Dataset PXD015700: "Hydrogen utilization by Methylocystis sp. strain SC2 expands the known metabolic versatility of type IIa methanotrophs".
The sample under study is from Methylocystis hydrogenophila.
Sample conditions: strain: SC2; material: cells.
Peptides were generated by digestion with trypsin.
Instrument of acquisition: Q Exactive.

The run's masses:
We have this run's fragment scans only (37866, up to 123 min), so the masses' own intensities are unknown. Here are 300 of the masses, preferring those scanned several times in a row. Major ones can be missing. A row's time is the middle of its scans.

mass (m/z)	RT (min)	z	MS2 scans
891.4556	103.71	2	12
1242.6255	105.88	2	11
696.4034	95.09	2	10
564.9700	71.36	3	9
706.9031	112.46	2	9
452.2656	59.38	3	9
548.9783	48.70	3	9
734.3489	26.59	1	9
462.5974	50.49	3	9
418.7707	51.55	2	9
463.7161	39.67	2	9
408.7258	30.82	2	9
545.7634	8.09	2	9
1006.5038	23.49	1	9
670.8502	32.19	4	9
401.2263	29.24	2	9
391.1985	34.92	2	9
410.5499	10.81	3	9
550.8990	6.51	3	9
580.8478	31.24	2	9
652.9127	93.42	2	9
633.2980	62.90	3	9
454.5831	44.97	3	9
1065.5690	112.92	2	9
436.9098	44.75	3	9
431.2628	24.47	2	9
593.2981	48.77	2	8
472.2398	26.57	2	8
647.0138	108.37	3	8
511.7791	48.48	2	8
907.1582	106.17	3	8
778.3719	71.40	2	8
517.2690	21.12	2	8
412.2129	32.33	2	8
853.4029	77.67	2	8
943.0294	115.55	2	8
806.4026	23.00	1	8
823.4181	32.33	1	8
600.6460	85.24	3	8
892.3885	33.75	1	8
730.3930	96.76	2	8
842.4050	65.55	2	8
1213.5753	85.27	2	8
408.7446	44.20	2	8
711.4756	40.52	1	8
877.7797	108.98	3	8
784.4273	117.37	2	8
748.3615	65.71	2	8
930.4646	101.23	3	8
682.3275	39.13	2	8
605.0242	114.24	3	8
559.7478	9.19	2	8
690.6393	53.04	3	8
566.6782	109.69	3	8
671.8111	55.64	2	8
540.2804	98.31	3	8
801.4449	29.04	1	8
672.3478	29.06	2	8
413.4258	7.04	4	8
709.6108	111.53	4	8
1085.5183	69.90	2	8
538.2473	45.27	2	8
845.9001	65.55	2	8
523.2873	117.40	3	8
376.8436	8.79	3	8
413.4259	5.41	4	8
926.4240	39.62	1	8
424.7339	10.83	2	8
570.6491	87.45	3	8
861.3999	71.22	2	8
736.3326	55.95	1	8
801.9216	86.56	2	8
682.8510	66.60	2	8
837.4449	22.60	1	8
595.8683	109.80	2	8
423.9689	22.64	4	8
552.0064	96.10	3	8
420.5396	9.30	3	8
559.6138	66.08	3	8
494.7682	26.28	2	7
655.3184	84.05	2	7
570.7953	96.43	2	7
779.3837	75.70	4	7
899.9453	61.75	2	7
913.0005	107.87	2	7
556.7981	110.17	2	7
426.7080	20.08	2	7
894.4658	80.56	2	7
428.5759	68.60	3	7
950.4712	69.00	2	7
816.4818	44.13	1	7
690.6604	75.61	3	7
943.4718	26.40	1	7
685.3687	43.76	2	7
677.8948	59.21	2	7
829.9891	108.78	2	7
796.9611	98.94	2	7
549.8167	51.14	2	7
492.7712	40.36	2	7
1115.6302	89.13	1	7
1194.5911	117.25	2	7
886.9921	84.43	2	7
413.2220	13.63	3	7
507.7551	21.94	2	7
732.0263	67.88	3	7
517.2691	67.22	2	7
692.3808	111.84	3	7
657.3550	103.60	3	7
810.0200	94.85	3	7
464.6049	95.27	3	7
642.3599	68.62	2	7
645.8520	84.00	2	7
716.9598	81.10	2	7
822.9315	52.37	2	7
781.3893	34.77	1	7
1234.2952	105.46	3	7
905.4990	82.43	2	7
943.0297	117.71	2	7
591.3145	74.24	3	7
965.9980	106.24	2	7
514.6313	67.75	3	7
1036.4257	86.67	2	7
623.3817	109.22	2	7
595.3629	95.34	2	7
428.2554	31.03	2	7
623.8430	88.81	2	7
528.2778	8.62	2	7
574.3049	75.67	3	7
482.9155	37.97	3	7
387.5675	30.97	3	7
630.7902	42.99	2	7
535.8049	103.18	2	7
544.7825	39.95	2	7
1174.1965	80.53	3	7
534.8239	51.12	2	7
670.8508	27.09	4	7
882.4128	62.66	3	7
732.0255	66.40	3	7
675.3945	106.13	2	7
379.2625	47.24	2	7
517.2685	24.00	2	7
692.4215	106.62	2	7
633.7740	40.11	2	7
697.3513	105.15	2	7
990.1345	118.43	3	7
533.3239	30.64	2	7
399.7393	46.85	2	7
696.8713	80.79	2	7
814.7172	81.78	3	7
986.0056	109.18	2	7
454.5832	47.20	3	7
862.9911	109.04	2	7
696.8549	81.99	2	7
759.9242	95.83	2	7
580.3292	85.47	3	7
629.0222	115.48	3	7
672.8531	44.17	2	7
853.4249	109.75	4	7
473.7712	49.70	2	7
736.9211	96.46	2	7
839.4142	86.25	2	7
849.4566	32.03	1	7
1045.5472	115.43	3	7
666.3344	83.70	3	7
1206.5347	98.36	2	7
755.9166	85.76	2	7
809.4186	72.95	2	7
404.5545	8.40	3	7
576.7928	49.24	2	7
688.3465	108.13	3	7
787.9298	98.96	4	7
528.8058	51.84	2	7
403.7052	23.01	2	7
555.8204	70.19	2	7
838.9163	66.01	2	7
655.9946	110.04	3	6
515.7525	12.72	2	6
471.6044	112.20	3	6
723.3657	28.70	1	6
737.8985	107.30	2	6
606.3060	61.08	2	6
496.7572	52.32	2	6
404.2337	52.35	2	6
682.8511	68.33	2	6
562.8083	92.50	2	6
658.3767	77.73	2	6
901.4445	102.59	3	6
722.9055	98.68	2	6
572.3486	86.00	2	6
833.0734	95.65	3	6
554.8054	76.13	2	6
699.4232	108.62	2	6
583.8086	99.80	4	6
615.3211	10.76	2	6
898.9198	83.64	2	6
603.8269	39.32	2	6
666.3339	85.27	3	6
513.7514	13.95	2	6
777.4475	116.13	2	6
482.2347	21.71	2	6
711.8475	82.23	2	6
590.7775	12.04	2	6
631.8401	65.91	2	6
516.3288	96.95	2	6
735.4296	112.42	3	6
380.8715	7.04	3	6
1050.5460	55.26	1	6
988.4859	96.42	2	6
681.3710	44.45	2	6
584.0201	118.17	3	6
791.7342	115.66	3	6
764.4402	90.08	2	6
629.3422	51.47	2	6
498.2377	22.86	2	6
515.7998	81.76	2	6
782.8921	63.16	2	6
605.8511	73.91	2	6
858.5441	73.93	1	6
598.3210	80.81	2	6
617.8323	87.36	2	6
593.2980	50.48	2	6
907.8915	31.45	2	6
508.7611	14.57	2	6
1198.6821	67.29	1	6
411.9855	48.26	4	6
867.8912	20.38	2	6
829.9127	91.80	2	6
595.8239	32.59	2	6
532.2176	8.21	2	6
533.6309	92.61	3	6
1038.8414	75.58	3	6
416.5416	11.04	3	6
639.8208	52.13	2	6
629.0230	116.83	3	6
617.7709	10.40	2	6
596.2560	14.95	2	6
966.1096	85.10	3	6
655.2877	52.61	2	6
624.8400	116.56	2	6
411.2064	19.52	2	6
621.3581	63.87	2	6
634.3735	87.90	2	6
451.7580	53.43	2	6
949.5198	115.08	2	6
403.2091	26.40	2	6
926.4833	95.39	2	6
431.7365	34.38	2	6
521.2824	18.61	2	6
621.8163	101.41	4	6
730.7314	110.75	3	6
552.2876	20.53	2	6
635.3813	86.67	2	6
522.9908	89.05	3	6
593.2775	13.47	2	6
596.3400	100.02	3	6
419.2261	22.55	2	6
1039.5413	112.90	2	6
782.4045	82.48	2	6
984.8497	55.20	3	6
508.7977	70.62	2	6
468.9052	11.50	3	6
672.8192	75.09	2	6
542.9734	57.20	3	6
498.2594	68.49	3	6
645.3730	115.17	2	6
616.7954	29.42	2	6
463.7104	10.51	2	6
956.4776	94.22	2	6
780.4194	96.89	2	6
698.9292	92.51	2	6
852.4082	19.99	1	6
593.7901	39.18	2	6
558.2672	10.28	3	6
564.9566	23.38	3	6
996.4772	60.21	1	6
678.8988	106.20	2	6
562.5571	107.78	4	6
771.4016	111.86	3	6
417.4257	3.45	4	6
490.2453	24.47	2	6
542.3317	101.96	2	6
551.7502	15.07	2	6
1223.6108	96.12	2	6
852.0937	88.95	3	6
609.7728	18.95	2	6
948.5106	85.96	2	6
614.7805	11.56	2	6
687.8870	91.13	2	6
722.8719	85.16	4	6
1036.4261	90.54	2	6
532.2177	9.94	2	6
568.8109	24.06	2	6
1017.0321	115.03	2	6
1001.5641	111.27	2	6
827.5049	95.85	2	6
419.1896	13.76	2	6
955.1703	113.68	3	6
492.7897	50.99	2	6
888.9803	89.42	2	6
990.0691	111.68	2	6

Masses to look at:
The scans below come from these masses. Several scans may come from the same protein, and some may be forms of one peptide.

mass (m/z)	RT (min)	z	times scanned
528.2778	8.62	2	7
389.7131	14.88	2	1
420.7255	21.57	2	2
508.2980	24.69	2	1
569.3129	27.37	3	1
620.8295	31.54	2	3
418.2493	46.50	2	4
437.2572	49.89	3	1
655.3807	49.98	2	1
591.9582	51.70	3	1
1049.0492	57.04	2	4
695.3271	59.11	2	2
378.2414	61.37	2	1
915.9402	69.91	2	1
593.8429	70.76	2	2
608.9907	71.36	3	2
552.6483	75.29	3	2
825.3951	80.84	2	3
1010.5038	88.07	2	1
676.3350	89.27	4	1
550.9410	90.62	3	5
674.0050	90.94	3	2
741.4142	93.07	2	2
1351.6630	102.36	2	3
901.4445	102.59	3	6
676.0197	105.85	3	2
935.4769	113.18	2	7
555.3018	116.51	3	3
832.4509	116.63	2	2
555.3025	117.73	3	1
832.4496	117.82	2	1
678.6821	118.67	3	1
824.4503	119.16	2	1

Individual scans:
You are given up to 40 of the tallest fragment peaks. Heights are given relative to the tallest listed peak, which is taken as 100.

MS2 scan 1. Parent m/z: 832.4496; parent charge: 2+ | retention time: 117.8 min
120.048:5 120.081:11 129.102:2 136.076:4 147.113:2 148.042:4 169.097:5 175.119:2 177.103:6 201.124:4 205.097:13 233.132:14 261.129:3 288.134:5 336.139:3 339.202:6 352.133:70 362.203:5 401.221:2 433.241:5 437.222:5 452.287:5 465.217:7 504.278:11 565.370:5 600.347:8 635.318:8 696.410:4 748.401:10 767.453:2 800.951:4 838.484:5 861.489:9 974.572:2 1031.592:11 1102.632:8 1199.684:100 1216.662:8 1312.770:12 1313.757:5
Peak labels:
y1 +K 147.113
y3 +SQ 362.203
y4 +A 433.241
y5 +A 504.278
y6 +M 635.318
y7 +L 748.401
y8 +L 861.489
y9 +L 974.572
y10 +G 1031.592
y11 +A 1102.632
y12 +P 1199.684
y12++ 600.347
y13 +L 1312.770
b2 +GF 205.097
b3 +M[Oxidation] 352.133
b4 +L 465.217
y1-H2O 129.102
b3-CH4SO 288.134
b4-CH4SO 401.221
a2 177.103
a4 437.222
int PA 169.097
int M[Oxidation]L-CO 233.132
int M[Oxidation]L 261.129
int LPAG 339.202
int PAGLL 452.287
int PAGLLL 565.370
immonium F 120.081
Candidate peptides: {"GFM[Oxidation]LPAGLLLMAASQK": 0.99}

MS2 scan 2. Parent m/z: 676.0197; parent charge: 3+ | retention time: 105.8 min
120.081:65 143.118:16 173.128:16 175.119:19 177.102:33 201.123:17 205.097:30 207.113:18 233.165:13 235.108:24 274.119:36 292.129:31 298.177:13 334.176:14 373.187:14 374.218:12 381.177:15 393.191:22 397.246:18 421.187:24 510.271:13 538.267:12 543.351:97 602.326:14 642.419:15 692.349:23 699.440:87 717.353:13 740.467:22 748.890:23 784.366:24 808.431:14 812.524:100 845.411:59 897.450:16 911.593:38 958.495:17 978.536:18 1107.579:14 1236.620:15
Peak labels:
y1 +R 175.119
y6 808.431
y8 +GL 978.536
y9 +E 1107.579
y10 +E 1236.620
y11++ +F 692.349
y12++ +L 748.890
immonium F 120.081
Candidate peptides: {"ESLSILFEEGLDQVYKR": 0.90}
Looks chimeric with: AVPVGEGAMAALLGADLDQAR (3+, m/z 675.68): y3 374.218, y5 602.326, y6 717.353, y8 845.411, y9 958.495

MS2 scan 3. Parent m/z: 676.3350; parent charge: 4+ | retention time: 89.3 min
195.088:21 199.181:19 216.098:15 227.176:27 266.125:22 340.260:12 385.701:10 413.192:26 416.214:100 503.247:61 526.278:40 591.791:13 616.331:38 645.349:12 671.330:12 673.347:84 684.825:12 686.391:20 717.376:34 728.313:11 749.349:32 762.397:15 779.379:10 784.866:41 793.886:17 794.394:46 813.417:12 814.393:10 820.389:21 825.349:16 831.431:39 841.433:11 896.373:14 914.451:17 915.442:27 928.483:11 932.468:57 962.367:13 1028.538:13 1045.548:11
Peak labels:
y4 416.214
y5 +S 503.247
y6 +L 616.331
y7 +T 717.376
y8 +N 831.431
y9 +T 932.468
y10 +I 1045.548
b2 +GH 195.088
b3 +A 266.125
b4 +F 413.192
b5 +I 526.278
b6 +F 673.347
b7++ +P 385.701
b8 +A 841.433
b9 +S 928.483
b16++ 793.886
y8-H2O 813.417
y8-NH3 814.393
y9-H2O 914.451
y9-NH3 915.442
y10-NH3 1028.538
b13-H2O++ 591.791
b14-H2O++ 684.825
b15-H2O++ 749.349
b16-H2O++ 784.866
b17-H2O++ 820.389
a6 645.349
int TN 216.098
Candidate peptides: {"GHAFIFPASGTGGWEAAITNTLSPGDK": 0.99}

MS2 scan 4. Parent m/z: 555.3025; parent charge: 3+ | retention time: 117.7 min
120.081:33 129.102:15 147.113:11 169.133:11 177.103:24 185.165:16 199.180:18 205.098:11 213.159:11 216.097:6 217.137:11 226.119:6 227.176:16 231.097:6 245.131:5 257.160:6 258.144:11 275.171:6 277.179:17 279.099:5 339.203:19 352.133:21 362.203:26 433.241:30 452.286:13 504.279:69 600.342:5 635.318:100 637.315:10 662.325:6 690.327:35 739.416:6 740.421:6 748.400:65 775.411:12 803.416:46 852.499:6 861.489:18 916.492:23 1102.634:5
Same neutral mass as scan 1, at another charge and at about the same time. The peaks in common include that scan's y3, y4, y5, y6, y7, y8, y11 and y12++.
Peak labels:
y1 +K 147.113
y2 +Q 275.171
y3 +S 362.203
y4 +A 433.241
y5 +A 504.279
y6 +M 635.318
y7 +L 748.400
y8 +L 861.489
y11 +AGL 1102.634
y12++ +P 600.342
b2 +GF 205.098
b3 +M[Oxidation] 352.133
b7 690.327
b8 +L 803.416
b9 +L 916.492
y1-H2O 129.102
y2-H2O 257.160
y2-NH3 258.144
b8-CH4SO 739.416
b9-CH4SO 852.499
a2 177.103
int LL-CO 199.180
int SQ 216.097
int LM-CO 217.137
int PAG 226.119
int LL 227.176
int LM 245.131
int LPAG 339.203
int PAGLL 452.286
immonium F 120.081
Candidate peptides: {"GFM[Oxidation]LPAGLLLMAASQK": 0.99}

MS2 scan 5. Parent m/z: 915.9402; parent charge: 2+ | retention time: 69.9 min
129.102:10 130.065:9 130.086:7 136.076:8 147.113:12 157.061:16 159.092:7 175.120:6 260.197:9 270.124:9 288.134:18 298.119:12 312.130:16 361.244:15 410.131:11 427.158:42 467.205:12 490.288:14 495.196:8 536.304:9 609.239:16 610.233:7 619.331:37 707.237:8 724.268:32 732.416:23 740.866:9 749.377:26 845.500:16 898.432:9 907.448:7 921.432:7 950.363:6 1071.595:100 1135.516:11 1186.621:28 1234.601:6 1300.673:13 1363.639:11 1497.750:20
Peak labels:
y1 +K 147.113
y2 +L 260.197
y3 +T 361.244
y4 +E 490.288
y5 +E 619.331
y6 +I 732.416
y7 +L 845.500
y9 +PE 1071.595
y9++ 536.304
y10 +D 1186.621
y11 +N 1300.673
y1-H2O 129.102
y1-NH3 130.086
y14-H2O 1497.750
y14-H2O++ 749.377
b2-H2O 298.119
a2 288.134
immonium W 159.092
Candidate peptides: {"EWGTGNDPELIEETLK": 0.99}

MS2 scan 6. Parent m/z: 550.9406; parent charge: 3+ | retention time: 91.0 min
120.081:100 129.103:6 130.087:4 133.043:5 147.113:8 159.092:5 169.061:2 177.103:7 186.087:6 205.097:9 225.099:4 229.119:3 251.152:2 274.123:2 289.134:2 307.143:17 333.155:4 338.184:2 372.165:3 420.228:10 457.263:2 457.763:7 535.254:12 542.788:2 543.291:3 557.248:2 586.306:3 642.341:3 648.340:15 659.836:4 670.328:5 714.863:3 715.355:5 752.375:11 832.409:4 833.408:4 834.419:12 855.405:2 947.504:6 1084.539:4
Peak labels:
y1 +K 147.113
y2 +C[Carbamidomethyl] 307.143
y3 +L 420.228
y4 +D 535.254
y5 +I 648.340
y6 +W 834.419
y7 +L 947.504
y8++ +H 542.788
y9++ +S 586.306
y10++ +F 659.836
y12++ +GQ 752.375
b2 +FG 205.097
b3 +Q 333.155
y1-H2O 129.103
y1-NH3 130.087
y2-H2O 289.134
y11-H2O++ 714.863
y11-NH3++ 715.355
a2 177.103
int GQ 186.087
int SH 225.099
int ID 229.119
int HL 251.152
int LC[Carbamidomethyl] 274.123
int SHL 338.184
int FSH 372.165
immonium F 120.081
immonium C(cam) 133.043
immonium W 159.092
Candidate peptides: {"FGQFSHLWIDLC[Carbamidomethyl]K": 0.99}

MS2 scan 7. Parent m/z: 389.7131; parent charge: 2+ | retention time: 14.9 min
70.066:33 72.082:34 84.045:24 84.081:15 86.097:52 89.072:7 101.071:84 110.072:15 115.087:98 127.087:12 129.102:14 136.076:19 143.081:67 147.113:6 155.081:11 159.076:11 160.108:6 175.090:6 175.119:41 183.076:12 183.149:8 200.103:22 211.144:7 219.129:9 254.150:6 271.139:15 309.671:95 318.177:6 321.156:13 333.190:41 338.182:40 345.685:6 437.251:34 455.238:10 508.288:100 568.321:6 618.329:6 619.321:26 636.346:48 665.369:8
Peak labels:
y1 +R 175.119
y2 +Y 338.182
y3 +V 437.251
y4 +A 508.288
y5 +Q 636.346
b2 +AA 143.081
b3 +Q 271.139
y2-NH3 321.156
y5-NH3 619.321
y6-NH3++ 345.685
a2 115.087
int AQ 200.103
immonium V 72.082
immonium Q-NH3 84.045
immonium Q 101.071
immonium Y 136.076
Candidate peptides: {"AAQAVYR": 0.99}

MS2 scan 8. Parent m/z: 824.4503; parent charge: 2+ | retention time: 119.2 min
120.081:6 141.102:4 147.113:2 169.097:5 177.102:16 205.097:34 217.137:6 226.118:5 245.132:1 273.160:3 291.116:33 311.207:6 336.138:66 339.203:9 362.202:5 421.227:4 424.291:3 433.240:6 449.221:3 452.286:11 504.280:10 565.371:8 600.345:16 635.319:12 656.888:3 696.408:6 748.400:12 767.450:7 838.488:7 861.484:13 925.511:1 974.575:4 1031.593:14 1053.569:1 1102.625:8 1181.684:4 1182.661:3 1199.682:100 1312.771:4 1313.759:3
Against scan 1, the neutral mass is about 16.00 Da lighter. The peaks in common include that scan's y7, y8, y9, y10, y11, y12, y12++ and y13. Shifted by that mass: scan 1's b3 to 336.138, b4 to 449.221.
Peak labels:
y1 +K 147.113
y3 +SQ 362.202
y4 +A 433.240
y5 +A 504.280
y6 +M 635.319
y7 +L 748.400
y8 +L 861.484
y9 +L 974.575
y10 +G 1031.593
y11 +A 1102.625
y12 +P 1199.682
y12++ 600.345
y13 +L 1312.771
y13++ 656.888
b2 +GF 205.097
b3 +M 336.138
b4 +L 449.221
y12-H2O 1181.684
y12-NH3 1182.661
a2 177.102
a4 421.227
int PA-CO 141.102
int PA 169.097
int ML-CO 217.137
int PAG 226.118
int ML 245.132
int LPAG 339.203
int PAGLL 452.286
int PAGLLL 565.371
immonium F 120.081
Candidate peptides: {"GFMLPAGLLLMAASQK": 0.99}

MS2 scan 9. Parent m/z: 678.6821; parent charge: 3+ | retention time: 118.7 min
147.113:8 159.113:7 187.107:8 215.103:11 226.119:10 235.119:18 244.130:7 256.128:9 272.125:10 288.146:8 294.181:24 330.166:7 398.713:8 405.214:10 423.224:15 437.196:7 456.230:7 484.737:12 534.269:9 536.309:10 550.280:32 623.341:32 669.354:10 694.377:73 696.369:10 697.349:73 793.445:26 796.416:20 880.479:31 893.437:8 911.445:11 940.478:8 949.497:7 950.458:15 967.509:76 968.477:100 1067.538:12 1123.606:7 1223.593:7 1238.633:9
Peak labels:
y1 +K 147.113
y2 +F 294.181
y3 +E 423.224
y4 +L 536.309
y5 +S 623.341
y6 +A 694.377
y7 +V 793.445
y8 +S 880.479
y9 +S 967.509
y11 +GV 1123.606
y12 +D 1238.633
y13++ +V 669.354
b2 +HP 235.119
b4 +AM 437.196
b5 +L 550.280
b6 +F 697.349
b7 +V 796.416
b7++ 398.713
b8 +D 911.445
b8++ 456.230
b9++ +G 484.737
b10 +V 1067.538
b10++ 534.269
y3-H2O 405.214
y9-H2O 949.497
y18-NH3++ 940.478
b3-H2O 288.146
b8-H2O 893.437
b9-H2O 950.458
b12-H2O 1223.593
int VS-CO 159.113
int VS 187.107
int VD 215.103
int GVS-H2O 226.119
int GVS 244.130
int VDG 272.125
int SLE 330.166
Candidate peptides: {"HPAMLFVDGVSSVASLEFK": 0.99}

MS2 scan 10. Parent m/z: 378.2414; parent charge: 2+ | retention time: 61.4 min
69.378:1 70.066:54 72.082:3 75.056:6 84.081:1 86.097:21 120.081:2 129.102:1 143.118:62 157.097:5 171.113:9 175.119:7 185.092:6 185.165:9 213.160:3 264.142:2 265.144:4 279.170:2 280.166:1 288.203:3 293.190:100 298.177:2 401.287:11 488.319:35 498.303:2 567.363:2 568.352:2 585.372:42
Peak labels:
y1 +R 175.119
y2 +L 288.203
y3 +L 401.287
y4 +S 488.319
y5 +P 585.372
y5++ 293.190
b2 +GI 171.113
y5-H2O 567.363
y5-NH3 568.352
a2 143.118
int PS-CO 157.097
int PS 185.092
int IPS-H2O 280.166
int IPS 298.177
immonium P 70.066
immonium L/I 86.097
Candidate peptides: {"GIPSLLR": 0.90}

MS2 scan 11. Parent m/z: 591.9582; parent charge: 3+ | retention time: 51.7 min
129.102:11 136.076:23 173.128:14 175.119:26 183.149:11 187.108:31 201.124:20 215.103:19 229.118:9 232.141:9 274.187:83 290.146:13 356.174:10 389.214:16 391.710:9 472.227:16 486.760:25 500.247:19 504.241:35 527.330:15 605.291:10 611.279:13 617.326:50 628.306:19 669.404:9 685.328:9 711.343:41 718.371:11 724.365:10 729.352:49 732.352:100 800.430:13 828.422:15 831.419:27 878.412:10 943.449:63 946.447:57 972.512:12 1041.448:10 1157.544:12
Peak labels:
y1 +R 175.119
y2 +V 274.187
y3 +D 389.214
y4 +D 504.241
y5 +I 617.326
y6 +D 732.352
y7 +V 831.419
y8 +D 946.447
b2 +VE 229.118
b4 +RD 500.247
b6 +GA 628.306
b7 +T 729.352
b8 +V 828.422
b9 +D 943.449
b9++ 472.227
b11 +VD 1157.544
b6-NH3 611.279
b7-H2O 711.343
b7-H2O++ 356.174
a2 201.124
a8 800.430
int VD-CO 187.108
int VD 215.103
Candidate peptides: {"VERDGATVDVDIDDVR": 0.99}

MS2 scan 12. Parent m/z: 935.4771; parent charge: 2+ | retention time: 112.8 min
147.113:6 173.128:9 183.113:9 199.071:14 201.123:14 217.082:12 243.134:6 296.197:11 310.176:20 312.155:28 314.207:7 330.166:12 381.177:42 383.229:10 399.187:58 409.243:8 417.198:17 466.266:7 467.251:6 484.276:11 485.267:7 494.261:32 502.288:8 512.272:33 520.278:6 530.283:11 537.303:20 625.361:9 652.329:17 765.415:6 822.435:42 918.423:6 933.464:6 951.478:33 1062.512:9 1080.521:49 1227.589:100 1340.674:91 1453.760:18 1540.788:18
Against scan 2, the neutral mass is about 156.10 Da lighter. Shifted by that mass: scan 2's y6 to 652.329 (y5 here), y8 to 822.435 (y7 here), y9 to 951.478 (y8 here), y10 to 1080.521 (y9 here).
Peak labels:
y1 +K 147.113
y2 +Y 310.176
y3 +V 409.243
y4 +Q 537.303
y5 +D 652.329
y6 +L 765.415
y7 +G 822.435
y8 +E 951.478
y9 +E 1080.521
y10 +F 1227.589
y11 +L 1340.674
y12 +I 1453.760
y13 +S 1540.788
b2 +ES 217.082
b3 +L 330.166
b4 +S 417.198
b5 +I 530.283
y4-NH3 520.278
y8-H2O 933.464
y9-H2O 1062.512
b2-H2O 199.071
b3-H2O 312.155
b4-H2O 399.187
b5-H2O 512.272
b6-H2O 625.361
a5 502.288
int SL-CO 173.128
int SL-H2O 183.113
int SL 201.123
int LSI-H2O 296.197
int LSI 314.207
Candidate peptides: {"ESLSILFEEGLDQVYK": 0.99}

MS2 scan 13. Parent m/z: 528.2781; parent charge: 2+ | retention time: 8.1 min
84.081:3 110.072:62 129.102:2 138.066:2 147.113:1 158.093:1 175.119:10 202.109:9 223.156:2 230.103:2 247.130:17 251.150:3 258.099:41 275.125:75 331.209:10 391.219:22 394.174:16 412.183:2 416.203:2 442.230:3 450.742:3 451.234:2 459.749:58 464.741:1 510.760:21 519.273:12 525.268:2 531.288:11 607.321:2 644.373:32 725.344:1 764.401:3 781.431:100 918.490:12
Peak labels:
y1 +R 175.119
y3 +GV 331.209
y5 +AE 531.288
y6 +L 644.373
y7 +H 781.431
y7++ 391.219
y8 +H 918.490
y8++ 459.749
b2 +HH 275.125
b3 +H 412.183
b4 +L 525.268
b6 +AE 725.344
y1-NH3 158.093
y7-NH3 764.401
y8-H2O++ 450.742
y8-NH3++ 451.234
b3-H2O 394.174
a2 247.130
p-H2O++ 519.273
int HL-CO 223.156
int HL 251.150
immonium H 110.072
Candidate peptides: {"HHHLAEGVR": 0.99}

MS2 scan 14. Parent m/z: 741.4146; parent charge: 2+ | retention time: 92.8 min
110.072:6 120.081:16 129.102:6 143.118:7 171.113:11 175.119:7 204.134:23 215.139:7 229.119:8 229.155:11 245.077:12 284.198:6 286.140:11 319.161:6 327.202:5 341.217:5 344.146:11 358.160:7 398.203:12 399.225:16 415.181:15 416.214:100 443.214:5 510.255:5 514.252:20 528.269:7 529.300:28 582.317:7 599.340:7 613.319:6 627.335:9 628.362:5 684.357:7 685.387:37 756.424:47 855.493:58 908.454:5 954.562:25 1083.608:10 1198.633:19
Peak labels:
y2 +GK 204.134
y3 +D 319.161
y4 +P 416.214
y5 +L 529.300
y6 +V 628.362
y7 +G 685.387
y8 +A 756.424
y9 +V 855.493
y10 +V 954.562
y11 +E 1083.608
y12 +D 1198.633
b2 +LG 171.113
b3 +I 284.198
b4 +D 399.225
b5 +E 528.269
b6 +V 627.335
y1-H2O 129.102
y4-H2O 398.203
b5-H2O 510.255
a2 143.118
a6 599.340
int ID 229.119
int DE 245.077
int GID 286.140
int VVAG 327.202
int AGVL 341.217
int DEV 344.146
int IDE 358.160
int GIDE 415.181
int DEVV 443.214
Candidate peptides: {"LGIDEVVAGVLPDGK": 0.99}

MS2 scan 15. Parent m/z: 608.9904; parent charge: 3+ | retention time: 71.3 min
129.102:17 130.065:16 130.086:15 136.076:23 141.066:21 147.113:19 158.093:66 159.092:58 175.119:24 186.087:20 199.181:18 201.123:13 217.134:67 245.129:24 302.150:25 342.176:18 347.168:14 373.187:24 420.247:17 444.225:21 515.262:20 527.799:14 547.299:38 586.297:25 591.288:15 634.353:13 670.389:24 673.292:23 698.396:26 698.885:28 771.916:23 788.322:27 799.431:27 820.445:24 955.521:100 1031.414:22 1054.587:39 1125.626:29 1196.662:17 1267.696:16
Peak labels:
y1 +R 175.119
b9 698.396
b10 +T 799.431
y1-NH3 158.093
a9 670.389
Candidate peptides: {"AAGAVVTGATVNGAGAFSFR at M+1": 0.30, "TMRIAKGEEKPAPGDPK": 0.10}

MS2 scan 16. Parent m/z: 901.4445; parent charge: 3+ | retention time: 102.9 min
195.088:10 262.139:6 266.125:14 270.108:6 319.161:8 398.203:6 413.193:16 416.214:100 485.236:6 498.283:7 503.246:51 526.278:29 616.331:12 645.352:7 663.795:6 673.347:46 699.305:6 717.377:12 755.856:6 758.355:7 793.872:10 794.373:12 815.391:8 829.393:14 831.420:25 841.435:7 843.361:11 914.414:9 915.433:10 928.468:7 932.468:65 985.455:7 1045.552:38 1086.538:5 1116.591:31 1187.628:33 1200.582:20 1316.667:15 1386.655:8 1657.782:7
The same neutral mass as scan 3, at another charge, but 14 min later. Recurring here: that scan's b16++, y4, y5, y6, y7, y8, y9 and y10.
Peak labels:
y2 +DK 262.139
y3 +G 319.161
y4 +P 416.214
y5 +S 503.246
y6 +L 616.331
y7 +T 717.377
y8 +N 831.420
y9 +T 932.468
y10 +I 1045.552
y11 +A 1116.591
y12 +A 1187.628
y13 +E 1316.667
b2 +GH 195.088
b3 +A 266.125
b4 +F 413.193
b5 +I 526.278
b6 +F 673.347
b8 +PA 841.435
b9 +S 928.468
b11 +GT 1086.538
b13 +GG 1200.582
b14 +W 1386.655
b15++ +E 758.355
b16++ +A 793.872
b17 +A 1657.782
b17++ 829.393
y4-H2O 398.203
y5-H2O 485.236
a5 498.283
a6 645.352
int PGD 270.108
b16++ isotope 794.373
Candidate peptides: {"GHAFIFPASGTGGWEAAITNTLSPGDK": 0.99}

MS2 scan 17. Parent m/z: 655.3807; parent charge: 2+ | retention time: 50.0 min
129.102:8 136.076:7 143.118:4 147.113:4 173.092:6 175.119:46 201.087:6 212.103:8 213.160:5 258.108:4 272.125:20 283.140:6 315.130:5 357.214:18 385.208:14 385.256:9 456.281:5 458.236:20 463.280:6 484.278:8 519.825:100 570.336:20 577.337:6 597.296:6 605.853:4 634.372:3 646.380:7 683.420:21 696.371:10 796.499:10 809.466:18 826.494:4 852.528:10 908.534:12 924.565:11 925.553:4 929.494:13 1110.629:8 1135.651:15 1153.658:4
Peak labels:
y1 +R 175.119
y4 +PGE 458.236
y7 +LVR 826.494
y8 +V 925.553
y8++ 463.280
y9++ +I 519.825
y10 +D 1153.658
y10++ 577.337
y11++ +G 605.853
b3 +VGD 272.125
b4 +I 385.208
b5 +V 484.278
b8 +LVR 852.528
b11 +PGE 1135.651
y6-NH3 696.371
y7-NH3 809.466
y8-NH3 908.534
a2 129.102
a4 357.214
a5 456.281
p-H2O++ 646.380
int IV 213.160
Candidate peptides: {"VGDIVLVRPGER": 0.99}

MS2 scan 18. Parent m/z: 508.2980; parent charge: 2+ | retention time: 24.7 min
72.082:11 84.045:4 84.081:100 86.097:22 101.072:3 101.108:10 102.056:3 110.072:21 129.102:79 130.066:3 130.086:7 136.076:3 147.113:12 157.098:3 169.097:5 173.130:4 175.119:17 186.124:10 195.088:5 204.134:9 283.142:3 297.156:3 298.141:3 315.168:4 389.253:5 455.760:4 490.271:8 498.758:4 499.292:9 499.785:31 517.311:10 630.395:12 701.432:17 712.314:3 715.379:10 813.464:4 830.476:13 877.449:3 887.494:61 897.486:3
Peak labels:
y1 +R 175.119
y3 +TL 389.253
y4 +Q 517.311
y5 +L 630.395
y6 +A 701.432
y7 +E 830.476
y8 +G 887.494
b2 +KG 186.124
b3 +E 315.168
b5 +AL 499.292
b2-NH3 169.097
b3-H2O 297.156
b3-NH3 298.141
a1 101.108
p-NH3++ 499.785
immonium E-H2O 84.045
immonium K-NH3 84.081
immonium L/I 86.097
immonium Q 101.072
immonium E 102.056
Candidate peptides: {"KGEALQTLR": 0.99}

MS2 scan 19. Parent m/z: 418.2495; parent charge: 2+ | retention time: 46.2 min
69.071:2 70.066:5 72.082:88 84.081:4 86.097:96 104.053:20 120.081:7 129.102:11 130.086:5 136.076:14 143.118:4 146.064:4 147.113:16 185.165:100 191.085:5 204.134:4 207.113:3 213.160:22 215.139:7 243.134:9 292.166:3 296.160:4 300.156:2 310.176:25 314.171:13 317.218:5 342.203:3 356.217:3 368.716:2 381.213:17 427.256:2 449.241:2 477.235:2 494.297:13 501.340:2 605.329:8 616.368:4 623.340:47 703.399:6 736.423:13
Peak labels:
y1 +K 147.113
y2 +Y 310.176
y3 +A 381.213
y4 +I 494.297
y5 +E 623.340
y6 +I 736.423
y6++ 368.716
b2 +VI 213.160
b3 +E 342.203
y1-H2O 129.102
y1-NH3 130.086
y2-H2O 292.166
y5-H2O 605.329
a2 185.165
int IE-CO 215.139
int IE 243.134
int EIA-H2O 296.160
int EIA 314.171
int IEI 356.217
int IEIA 427.256
int EIAY 477.235
immonium V 72.082
immonium K-NH3 84.081
immonium L/I 86.097
immonium Y 136.076
Candidate peptides: {"VIEIAYK": 0.99}

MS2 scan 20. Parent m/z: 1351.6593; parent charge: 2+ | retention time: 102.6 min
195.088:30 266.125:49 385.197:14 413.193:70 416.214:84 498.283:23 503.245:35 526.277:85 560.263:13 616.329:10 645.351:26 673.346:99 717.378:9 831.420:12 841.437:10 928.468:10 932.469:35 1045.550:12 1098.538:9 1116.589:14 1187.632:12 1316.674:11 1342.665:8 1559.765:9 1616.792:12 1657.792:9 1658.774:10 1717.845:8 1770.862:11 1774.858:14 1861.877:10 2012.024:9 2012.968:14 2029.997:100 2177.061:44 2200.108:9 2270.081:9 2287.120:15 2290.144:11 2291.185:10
The same neutral mass as scan 3, at another charge, but 13 min later. Recurring here: that scan's b9, y4, y5, y6, y7, y8, y9 and y10.
Peak labels:
y4 416.214
y5 +S 503.245
y6 +L 616.329
y7 +T 717.378
y8 +N 831.420
y9 +T 932.469
y10 +I 1045.550
y11 +A 1116.589
y12 +A 1187.632
y13 +E 1316.674
y15 +GW 1559.765
y16 +G 1616.792
y17 +T 1717.845
y18 +G 1774.858
y19 +S 1861.877
y21 +PA 2029.997
y22 +F 2177.061
y23 +I 2290.144
b2 +GH 195.088
b3 +A 266.125
b4 +F 413.193
b5 +I 526.277
b6 +F 673.346
b8 +PA 841.437
b9 +S 928.468
b17 1657.792
b18 +I 1770.862
b23 2287.120
y21-NH3 2012.968
b23-NH3 2270.081
a4 385.197
a5 498.283
a6 645.351
p-H2O++ 1342.665
Candidate peptides: {"GHAFIFPASGTGGWEAAITNTLSPGDK": 0.99}

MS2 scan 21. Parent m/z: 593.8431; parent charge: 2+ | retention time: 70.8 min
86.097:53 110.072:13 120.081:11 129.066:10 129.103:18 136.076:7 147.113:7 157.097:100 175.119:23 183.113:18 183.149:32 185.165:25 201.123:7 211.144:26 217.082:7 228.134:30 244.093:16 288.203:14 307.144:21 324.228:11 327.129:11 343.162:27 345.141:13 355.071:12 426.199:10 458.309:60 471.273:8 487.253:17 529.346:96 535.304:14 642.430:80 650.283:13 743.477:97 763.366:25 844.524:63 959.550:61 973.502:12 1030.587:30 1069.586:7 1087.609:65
Peak labels:
y1 +R 175.119
y2 +I 288.203
y4 +GI 458.309
y5 +A 529.346
y6 +L 642.430
y7 +T 743.477
y8 +T 844.524
y9 +D 959.550
y10 +A 1030.587
y11 +G 1087.609
b2 +VG 157.097
b3 +A 228.134
b4 +D 343.162
y9-H2O++ 471.273
y11-H2O++ 535.304
b5-H2O 426.199
a2 129.103
int GA 129.066
int DT 217.082
int GAD 244.093
int GADT 345.141
immonium L/I 86.097
Candidate peptides: {"VGADTTLAGIIR": 0.99}

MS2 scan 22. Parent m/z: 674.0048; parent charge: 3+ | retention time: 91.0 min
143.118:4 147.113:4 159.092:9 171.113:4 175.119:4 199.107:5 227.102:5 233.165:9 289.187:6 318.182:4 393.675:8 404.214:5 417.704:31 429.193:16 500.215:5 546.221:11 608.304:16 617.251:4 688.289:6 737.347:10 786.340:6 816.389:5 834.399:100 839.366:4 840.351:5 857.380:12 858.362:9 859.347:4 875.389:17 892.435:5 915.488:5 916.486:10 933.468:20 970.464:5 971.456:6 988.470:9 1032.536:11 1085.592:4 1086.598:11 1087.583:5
Peak labels:
y1 +K 147.113
y3 +AA 289.187
y4 +D 404.214
y6 +GF 608.304
y7 +E 737.347
y8 +P 834.399
y8++ 417.704
y9 +V 933.468
y10 +V 1032.536
b8 875.389
b9 +I 988.470
y8-H2O 816.389
b7-H2O 786.340
b8-H2O 857.380
b8-NH3 858.362
b9-H2O 970.464
b9-NH3 971.456
int PE-CO 199.107
int PE 227.102
int PEGFD 546.221
immonium W 159.092
Candidate peptides: {"WNSDTVTAIVVPEGFDAAK": 0.99}

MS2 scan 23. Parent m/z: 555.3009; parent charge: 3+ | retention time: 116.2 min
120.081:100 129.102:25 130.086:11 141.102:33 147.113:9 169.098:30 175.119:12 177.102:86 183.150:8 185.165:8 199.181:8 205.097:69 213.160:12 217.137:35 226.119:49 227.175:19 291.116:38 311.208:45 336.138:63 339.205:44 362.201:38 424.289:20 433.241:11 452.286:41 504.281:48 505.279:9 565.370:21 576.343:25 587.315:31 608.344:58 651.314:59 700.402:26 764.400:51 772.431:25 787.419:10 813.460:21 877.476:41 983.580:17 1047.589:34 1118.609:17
The same neutral mass as scan 1, at another charge, but 2 min earlier. A modification may sit on another residue here, which would move the fragments between the two sites. Shared peaks include scan 1's b2, y1, y3, y4 and y5.
Peak labels:
y1 +K 147.113
y3 +SQ 362.201
y4 +A 433.241
y5 +A 504.281
y6 +M[Oxidation] 651.314
y7 +L 764.400
y8 +L 877.476
y10 +GL 1047.589
y12++ +PA 608.344
b2 +GF 205.097
b3 +M 336.138
b8 787.419
y1-H2O 129.102
y1-NH3 130.086
y6-CH4SO 587.315
y7-CH4SO 700.402
y12-CH4SO++ 576.343
a2 177.102
int PA-CO 141.102
int PA 169.098
int LL-CO 199.181
int PAG 226.119
int LL 227.175
int LPAG 339.205
int PAGLL 452.286
int PAGLLL 565.370
immonium F 120.081
Candidate peptides: {"GFMLPAGLLLM[Oxidation]AASQK": 0.99}

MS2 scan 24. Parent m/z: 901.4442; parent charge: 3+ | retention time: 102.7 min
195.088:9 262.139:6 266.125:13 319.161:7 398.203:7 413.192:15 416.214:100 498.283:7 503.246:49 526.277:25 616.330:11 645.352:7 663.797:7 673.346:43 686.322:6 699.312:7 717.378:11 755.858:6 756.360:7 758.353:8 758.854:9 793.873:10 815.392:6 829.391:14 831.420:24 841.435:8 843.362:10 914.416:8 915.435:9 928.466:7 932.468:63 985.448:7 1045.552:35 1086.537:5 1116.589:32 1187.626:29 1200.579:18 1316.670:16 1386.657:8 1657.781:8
The same neutral mass as scan 3, in a different charge state, but 13 min later. Shared peaks include that scan's b16++, y4, y5, y6, y7, y8, y9 and y10.
Peak labels:
y2 +DK 262.139
y3 +G 319.161
y4 +P 416.214
y5 +S 503.246
y6 +L 616.330
y7 +T 717.378
y8 +N 831.420
y9 +T 932.468
y10 +I 1045.552
y11 +A 1116.589
y12 +A 1187.626
y13 +E 1316.670
b2 +GH 195.088
b3 +A 266.125
b4 +F 413.192
b5 +I 526.277
b6 +F 673.346
b8 +PA 841.435
b9 +S 928.466
b11 +GT 1086.537
b13 +GG 1200.579
b14 +W 1386.657
b15++ +E 758.353
b16++ +A 793.873
b17 +A 1657.781
b17++ 829.391
y4-H2O 398.203
y9-NH3 915.435
a5 498.283
a6 645.352
b15++ isotope 758.854
Candidate peptides: {"GHAFIFPASGTGGWEAAITNTLSPGDK": 0.99}

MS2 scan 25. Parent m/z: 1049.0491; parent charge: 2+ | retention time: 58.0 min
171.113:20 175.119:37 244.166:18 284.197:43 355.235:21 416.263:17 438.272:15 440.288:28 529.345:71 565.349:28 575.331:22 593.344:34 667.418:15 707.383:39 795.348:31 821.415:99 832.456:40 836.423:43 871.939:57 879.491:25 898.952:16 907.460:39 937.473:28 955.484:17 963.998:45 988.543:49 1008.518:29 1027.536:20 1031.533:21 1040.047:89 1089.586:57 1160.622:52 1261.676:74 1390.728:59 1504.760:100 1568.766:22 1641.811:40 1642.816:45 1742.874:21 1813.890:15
Peak labels:
y1 +R 175.119
y4 +AAV 416.263
y5 +I 529.345
y8 +TSD 832.456
y10 +GV 988.543
y11 +T 1089.586
y12 +A 1160.622
y13 +T 1261.676
y14 +E 1390.728
y15 +N 1504.760
y16 +H 1641.811
y16++ 821.415
y17 +T 1742.874
y17++ 871.939
y18 +A 1813.890
y18++ 907.460
y19++ +L 963.998
b2 +AV 171.113
b3 +L 284.197
b4 +A 355.235
b6 +TH 593.344
b7 +N 707.383
b8 +E 836.423
b9 +T 937.473
b10 +A 1008.518
b16 1568.766
y18-NH3++ 898.952
y19-NH3++ 955.484
b5-H2O 438.272
b6-H2O 575.331
a6 565.349
p-H2O++ 1040.047
y16 isotope 1642.816
Candidate peptides: {"AVLATHNETATGVTSDIAAVR": 0.99}

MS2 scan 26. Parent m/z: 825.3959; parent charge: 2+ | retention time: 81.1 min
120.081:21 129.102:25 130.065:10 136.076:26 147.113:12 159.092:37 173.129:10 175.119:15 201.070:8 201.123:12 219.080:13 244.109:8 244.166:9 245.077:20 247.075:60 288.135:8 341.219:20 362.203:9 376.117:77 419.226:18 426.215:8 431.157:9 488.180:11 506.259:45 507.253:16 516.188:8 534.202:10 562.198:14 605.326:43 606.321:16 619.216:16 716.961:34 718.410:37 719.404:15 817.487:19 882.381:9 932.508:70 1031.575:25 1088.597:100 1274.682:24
Peak labels:
y1 +K 147.113
y3 +SQ 362.203
y4 +G 419.226
y5 +S 506.259
y6 +V 605.326
y7 +I 718.410
y8 +V 817.487
y9 +D 932.508
y10 +V 1031.575
y11 +G 1088.597
y12 +W 1274.682
b2 +MD 247.075
b3 +E 376.117
b4 +W 562.198
b5 +G 619.216
y1-H2O 129.102
a2 219.080
a4 534.202
int WG 244.109
int DE 245.077
int DEW 431.157
int DEWG 488.180
immonium W 159.092
Candidate peptides: {"MDEWGVDVIVSGSQK": 0.99}

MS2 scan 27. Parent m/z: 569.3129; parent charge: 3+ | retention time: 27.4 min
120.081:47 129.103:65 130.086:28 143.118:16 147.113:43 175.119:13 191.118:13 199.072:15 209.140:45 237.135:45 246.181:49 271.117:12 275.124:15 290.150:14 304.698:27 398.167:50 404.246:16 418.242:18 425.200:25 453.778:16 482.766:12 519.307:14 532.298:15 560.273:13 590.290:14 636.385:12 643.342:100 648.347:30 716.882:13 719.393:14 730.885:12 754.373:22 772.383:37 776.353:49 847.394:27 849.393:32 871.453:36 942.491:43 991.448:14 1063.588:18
Peak labels:
y1 +K 147.113
y2 +V 246.181
y6 643.342
y7 +E 772.383
y8 +V 871.453
y9 +A 942.491
b2 +HV 237.135
b6 636.385
b8++ +QA 418.242
b10 +VE 1063.588
b10++ 532.298
b14++ 730.885
y1-H2O 129.103
y1-NH3 130.086
y7-H2O 754.373
b5-H2O 519.307
a2 209.140
int PNAD 398.167
Candidate peptides: {"HVTKAVQAVEPNADVK": 0.99}

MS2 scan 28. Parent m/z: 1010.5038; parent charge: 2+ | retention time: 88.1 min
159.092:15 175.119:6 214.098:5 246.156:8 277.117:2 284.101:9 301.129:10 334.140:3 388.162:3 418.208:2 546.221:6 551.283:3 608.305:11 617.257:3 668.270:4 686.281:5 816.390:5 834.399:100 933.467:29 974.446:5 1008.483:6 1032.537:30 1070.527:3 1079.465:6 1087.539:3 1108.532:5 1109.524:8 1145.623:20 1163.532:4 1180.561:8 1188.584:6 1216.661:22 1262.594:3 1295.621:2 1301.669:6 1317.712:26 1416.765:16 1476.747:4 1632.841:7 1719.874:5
Same neutral mass as scan 22, in a different charge state, but 3 min earlier. The peaks in common include scan 22's y6, y8, y9 and y10.
Peak labels:
y5 551.283
y6 +G 608.305
y8 +PE 834.399
y9 +V 933.467
y10 +V 1032.537
y11 +I 1145.623
y12 +A 1216.661
y13 +T 1317.712
y14 +V 1416.765
y16 +DT 1632.841
y17 +S 1719.874
b2 +WN 301.129
b3 +S 388.162
b10 1087.539
y8-H2O 816.390
b2-NH3 284.101
b6-NH3 686.281
b10-NH3 1070.527
int EGF 334.140
int PEGFD 546.221
int PEGFDA 617.257
immonium W 159.092
Candidate peptides: {"WNSDTVTAIVVPEGFDAAK": 0.99}

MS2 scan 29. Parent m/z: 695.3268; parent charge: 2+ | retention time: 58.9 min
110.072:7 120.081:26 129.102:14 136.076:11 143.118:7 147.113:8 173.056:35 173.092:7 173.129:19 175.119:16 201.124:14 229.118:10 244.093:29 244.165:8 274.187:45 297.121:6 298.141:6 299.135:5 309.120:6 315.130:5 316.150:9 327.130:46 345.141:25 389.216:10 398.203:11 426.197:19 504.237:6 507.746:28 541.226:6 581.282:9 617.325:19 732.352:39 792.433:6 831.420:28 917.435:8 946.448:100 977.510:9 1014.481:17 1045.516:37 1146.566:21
Compared with scan 11, the neutral mass is about 384.21 Da lighter. Recurring here: that scan's y1, y2, y3, y4, y5, y6, y7 and y8. Shifted by that mass: that scan's b6 to 244.093 (b3 here), b7 to 345.141 (b4 here).
Peak labels:
y1 +R 175.119
y2 +V 274.187
y3 +D 389.216
y4 +D 504.237
y5 +I 617.325
y6 +D 732.352
y7 +V 831.420
y8 +D 946.448
y9 +V 1045.516
y10 +T 1146.566
b2 +DG 173.056
b3 +A 244.093
b4 +T 345.141
b4-H2O 327.130
b5-H2O 426.197
b6-H2O 541.226
int AT 173.092
int TV-CO 173.129
int TV 201.124
int DI 229.118
int TVD-H2O 298.141
int TVD 316.150
Candidate peptides: {"DGATVDVDIDDVR": 0.99}

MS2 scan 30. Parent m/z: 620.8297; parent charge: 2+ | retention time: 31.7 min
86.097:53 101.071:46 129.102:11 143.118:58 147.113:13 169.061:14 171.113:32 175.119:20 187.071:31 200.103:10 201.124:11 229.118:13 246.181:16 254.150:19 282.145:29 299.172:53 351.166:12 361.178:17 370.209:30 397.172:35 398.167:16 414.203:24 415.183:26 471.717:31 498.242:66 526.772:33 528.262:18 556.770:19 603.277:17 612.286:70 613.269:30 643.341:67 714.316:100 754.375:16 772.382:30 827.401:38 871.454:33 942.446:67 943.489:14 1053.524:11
Compared with scan 27, the neutral mass is about 465.27 Da lighter. Shared peaks include scan 27's y1, y2, y6, y7 and y8. Shifted by that mass: that scan's b6 to 171.113 (b2 here).
Peak labels:
y1 +K 147.113
y2 +V 246.181
y6 643.341
y7 +E 772.382
y8 +V 871.454
b2 +AV 171.113
b3 +Q 299.172
b4 +A 370.209
y1-H2O 129.102
y7-H2O 754.375
y10-NH3 1053.524
y10-H2O++ 526.772
b3-NH3 282.145
a2 143.118
int PNAD 398.167
immonium Q 101.071
Candidate peptides: {"AVQAVEPNADVK": 0.99}
Looks chimeric with: EGLDITDHGER (2+, m/z 621.29): y1 175.119, b2 187.071, b4 415.183, y4 498.242, y5 613.269, y6 714.316, y7 827.401

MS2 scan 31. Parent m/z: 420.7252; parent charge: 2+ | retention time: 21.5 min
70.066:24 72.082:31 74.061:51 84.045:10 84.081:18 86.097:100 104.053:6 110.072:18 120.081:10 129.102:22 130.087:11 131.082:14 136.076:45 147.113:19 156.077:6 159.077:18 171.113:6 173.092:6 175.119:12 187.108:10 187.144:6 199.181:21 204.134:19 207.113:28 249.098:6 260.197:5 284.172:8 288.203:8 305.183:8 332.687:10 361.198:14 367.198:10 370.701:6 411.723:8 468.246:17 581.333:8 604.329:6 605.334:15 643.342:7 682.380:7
Peak labels:
y1 +K 147.113
y2 +G 204.134
y3 +Y 367.198
y4 +T 468.246
y5 +L 581.333
y6 +T 682.380
b2 +TG 159.077
y1-H2O 129.102
y1-NH3 130.087
y2-NH3 187.108
y6-H2O++ 332.687
y7-H2O++ 361.198
a1 74.061
a2 131.082
p-H2O++ 411.723
immonium K-NH3 84.081
immonium L/I 86.097
immonium Y 136.076
Candidate peptides: {"TGTLTYGK": 0.99}

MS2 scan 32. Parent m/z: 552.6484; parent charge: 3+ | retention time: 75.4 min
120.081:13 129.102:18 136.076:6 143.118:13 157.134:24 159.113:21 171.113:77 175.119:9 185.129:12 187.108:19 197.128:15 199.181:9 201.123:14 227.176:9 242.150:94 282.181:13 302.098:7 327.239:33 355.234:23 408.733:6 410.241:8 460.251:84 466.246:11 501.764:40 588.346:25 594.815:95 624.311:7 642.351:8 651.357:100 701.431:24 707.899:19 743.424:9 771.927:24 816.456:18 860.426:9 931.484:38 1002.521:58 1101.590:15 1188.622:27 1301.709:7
Peak labels:
y1 +R 175.119
y4 +PTS 460.251
y5 +K 588.346
y6 +L 701.431
y7 +D 816.456
y7++ 408.733
y8 +D 931.484
y8++ 466.246
y9 +A 1002.521
y9++ 501.764
y10 +V 1101.590
y11 +S 1188.622
y11++ 594.815
y12 +L 1301.709
y12++ 651.357
y13++ +I 707.899
y14++ +A 743.424
y15++ +G 771.927
b2 +LG 171.113
b3 +A 242.150
b4 +I 355.234
y12-H2O++ 642.351
a2 143.118
a4 327.239
int AI-CO 157.134
int SV-CO 159.113
int AI 185.129
int SV 187.108
int IL-CO 199.181
int LS 201.123
int IL 227.176
int ADD 302.098
Candidate peptides: {"LGAILSVADDLKPTSR": 0.99}

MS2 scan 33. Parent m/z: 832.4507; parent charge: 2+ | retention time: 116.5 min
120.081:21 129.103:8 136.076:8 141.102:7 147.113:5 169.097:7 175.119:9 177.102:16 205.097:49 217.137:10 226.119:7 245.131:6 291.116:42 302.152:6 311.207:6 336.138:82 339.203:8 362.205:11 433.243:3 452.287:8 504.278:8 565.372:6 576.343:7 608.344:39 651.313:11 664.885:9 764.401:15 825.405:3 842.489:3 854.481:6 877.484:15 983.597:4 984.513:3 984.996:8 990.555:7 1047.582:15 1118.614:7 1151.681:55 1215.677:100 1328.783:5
The same neutral mass as scan 4, at another charge. A modification may sit on another residue here, which would move the fragments between the two sites. The peaks in common include that scan's b2, y1, y3, y4 and y5.
Peak labels:
y1 +K 147.113
y3 +SQ 362.205
y4 +A 433.243
y5 +A 504.278
y6 +M[Oxidation] 651.313
y7 +L 764.401
y8 +L 877.484
y9 +L 990.555
y10 +G 1047.582
y11 +A 1118.614
y12 +P 1215.677
y12++ 608.344
y13++ +L 664.885
b2 +GF 205.097
b3 +M 336.138
y1-H2O 129.103
y12-CH4SO 1151.681
y12-CH4SO++ 576.343
a2 177.102
int PA-CO 141.102
int PA 169.097
int ML-CO 217.137
int PAG 226.119
int ML 245.131
int LPAG 339.203
int PAGLL 452.287
int PAGLLL 565.372
immonium F 120.081
Candidate peptides: {"GFMLPAGLLLM[Oxidation]AASQK": 0.99}

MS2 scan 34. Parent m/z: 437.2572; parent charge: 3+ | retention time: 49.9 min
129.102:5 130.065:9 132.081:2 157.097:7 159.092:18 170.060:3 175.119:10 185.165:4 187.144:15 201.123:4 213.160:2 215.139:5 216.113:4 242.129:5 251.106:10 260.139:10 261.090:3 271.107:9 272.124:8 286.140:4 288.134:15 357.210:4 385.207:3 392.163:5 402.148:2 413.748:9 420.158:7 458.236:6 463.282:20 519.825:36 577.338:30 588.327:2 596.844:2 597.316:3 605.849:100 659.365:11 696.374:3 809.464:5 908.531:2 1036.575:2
The same neutral mass as scan 17, in a different charge state and at about the same time. Shared peaks include that scan's b3, b4, y1, y4, y8++, y9++, y10++ and y11++.
Peak labels:
y1 +R 175.119
y4 +PGE 458.236
y6++ +VR 357.210
y7++ +L 413.748
y8++ +V 463.282
y9++ +I 519.825
y10++ +D 577.338
y11++ +G 605.849
b2 +VG 157.097
b3 +D 272.124
b4 +I 385.207
y5-NH3 597.316
y6-NH3 696.374
y7-NH3 809.464
y8-NH3 908.531
y11-H2O++ 596.844
a2 129.102
int IV-CO 185.165
int IV 213.160
int GDI 286.140
Candidate peptides: {"VGDIVLVRPGER": 0.99}

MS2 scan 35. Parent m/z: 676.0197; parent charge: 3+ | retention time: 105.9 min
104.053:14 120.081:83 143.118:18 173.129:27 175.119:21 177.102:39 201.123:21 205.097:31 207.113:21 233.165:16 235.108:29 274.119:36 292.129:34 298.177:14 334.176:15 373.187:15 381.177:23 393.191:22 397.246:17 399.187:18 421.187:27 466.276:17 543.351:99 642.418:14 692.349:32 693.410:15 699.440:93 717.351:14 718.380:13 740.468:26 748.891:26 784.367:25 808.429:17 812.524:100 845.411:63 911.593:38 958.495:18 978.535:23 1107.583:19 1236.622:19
Same precursor as scan 2 and at about the same time. Shared peaks include that scan's y1, y6, y8, y9, y10, y11++ and y12++.
Peak labels:
y1 +R 175.119
y3 +YK 466.276
y5 +QV 693.410
y6 +D 808.429
y8 +GL 978.535
y9 +E 1107.583
y10 +E 1236.622
y11++ +F 692.349
y12++ +L 748.891
b4-H2O 399.187
immonium F 120.081
Candidate peptides: {"ESLSILFEEGLDQVYKR": 0.99}

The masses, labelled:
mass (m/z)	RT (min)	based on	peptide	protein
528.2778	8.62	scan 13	HHHLAEGVR	Serine--glyoxylate aminotransferase (A0A3G8M626)
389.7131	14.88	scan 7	AAQAVYR	Serine--glyoxylate aminotransferase (A0A3G8M626)
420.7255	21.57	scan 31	TGTLTYGK	Heavy metal translocating P-type ATPase (A0ABX6EG93)
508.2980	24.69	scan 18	KGEALQTLR	Heavy metal translocating P-type ATPase (A0ABX6EG93)
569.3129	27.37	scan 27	HVTKAVQAVEPNADVK	Heavy metal translocating P-type ATPase (A0ABX6EG93)
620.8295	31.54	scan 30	AVQAVEPNADVK	Heavy metal translocating P-type ATPase (A0ABX6EG93)
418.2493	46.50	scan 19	VIEIAYK	Serine--glyoxylate aminotransferase (A0A3G8M626)
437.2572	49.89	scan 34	VGDIVLVRPGER	Heavy metal translocating P-type ATPase (A0ABX6EG93)
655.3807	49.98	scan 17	VGDIVLVRPGER	Heavy metal translocating P-type ATPase (A0ABX6EG93)
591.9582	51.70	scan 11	VERDGATVDVDIDDVR	Heavy metal translocating P-type ATPase (A0ABX6EG93)
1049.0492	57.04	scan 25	AVLATHNETATGVTSDIAAVR	Serine--glyoxylate aminotransferase (A0A3G8M626)
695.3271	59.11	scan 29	DGATVDVDIDDVR	Heavy metal translocating P-type ATPase (A0ABX6EG93)
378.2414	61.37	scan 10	GIPSLLR	Heavy metal translocating P-type ATPase (A0ABX6EG93)
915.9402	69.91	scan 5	EWGTGNDPELIEETLK	Serine--glyoxylate aminotransferase (A0A3G8M626)
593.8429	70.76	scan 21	VGADTTLAGIIR	Heavy metal translocating P-type ATPase (A0ABX6EG93)
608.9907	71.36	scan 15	AAGAVVTGATVNGAGAFSFR at M+1 (only a guess)	a variant or close relative of Heavy metal translocating P-type ATPase (A0ABX6EG93), if the peptide is right
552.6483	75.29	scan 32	LGAILSVADDLKPTSR	Heavy metal translocating P-type ATPase (A0ABX6EG93)
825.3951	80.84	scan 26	MDEWGVDVIVSGSQK	Serine--glyoxylate aminotransferase (A0A3G8M626)
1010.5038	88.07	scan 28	WNSDTVTAIVVPEGFDAAK	Serine--glyoxylate aminotransferase (A0A3G8M626)
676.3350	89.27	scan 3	GHAFIFPASGTGGWEAAITNTLSPGDK	Serine--glyoxylate aminotransferase (A0A3G8M626)
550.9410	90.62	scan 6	FGQFSHLWIDLC[Carbamidomethyl]K	Serine--glyoxylate aminotransferase (A0A3G8M626)
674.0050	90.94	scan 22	WNSDTVTAIVVPEGFDAAK	Serine--glyoxylate aminotransferase (A0A3G8M626)
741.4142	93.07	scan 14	LGIDEVVAGVLPDGK	Heavy metal translocating P-type ATPase (A0ABX6EG93)
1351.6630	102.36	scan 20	GHAFIFPASGTGGWEAAITNTLSPGDK	Serine--glyoxylate aminotransferase (A0A3G8M626)
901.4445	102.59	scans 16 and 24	GHAFIFPASGTGGWEAAITNTLSPGDK	Serine--glyoxylate aminotransferase (A0A3G8M626)
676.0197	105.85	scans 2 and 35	ESLSILFEEGLDQVYKR	Serine--glyoxylate aminotransferase (A0A3G8M626)
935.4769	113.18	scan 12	ESLSILFEEGLDQVYK	Serine--glyoxylate aminotransferase (A0A3G8M626)
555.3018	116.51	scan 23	GFMLPAGLLLM[Oxidation]AASQK	Serine--glyoxylate aminotransferase (A0A3G8M626)
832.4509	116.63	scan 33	GFMLPAGLLLM[Oxidation]AASQK	Serine--glyoxylate aminotransferase (A0A3G8M626)
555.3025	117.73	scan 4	GFM[Oxidation]LPAGLLLMAASQK	Serine--glyoxylate aminotransferase (A0A3G8M626)
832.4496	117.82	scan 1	GFM[Oxidation]LPAGLLLMAASQK	Serine--glyoxylate aminotransferase (A0A3G8M626)
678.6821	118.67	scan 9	HPAMLFVDGVSSVASLEFK	a variant or close relative of Serine--glyoxylate aminotransferase (A0A3G8M626)
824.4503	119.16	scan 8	GFMLPAGLLLMAASQK	Serine--glyoxylate aminotransferase (A0A3G8M626)

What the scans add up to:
- Scans 1, 2, 3, 4, 5, 6, 7, 8, 9, 12, 13, 16, 19, 20, 22, 23, 24, 25, 26, 28, 33 and 35: 13 peptides of Serine--glyoxylate aminotransferase (EHO51_12220, A0A3G8M626, Methylocystis rosea) or of its close relatives.
- Scans 10, 11, 14, 17, 18, 21, 27, 29, 30, 31, 32 and 34: 11 peptides of Heavy metal translocating P-type ATPase (F7D13_05000, A0ABX6EG93, Methylocystis rosea). These scans cover residues 230-236, 316-343, 395-406, 496-504, 514-521, 632-647, 678-692 and 867-882 of its 917 residues. Scan 15 may belong here too.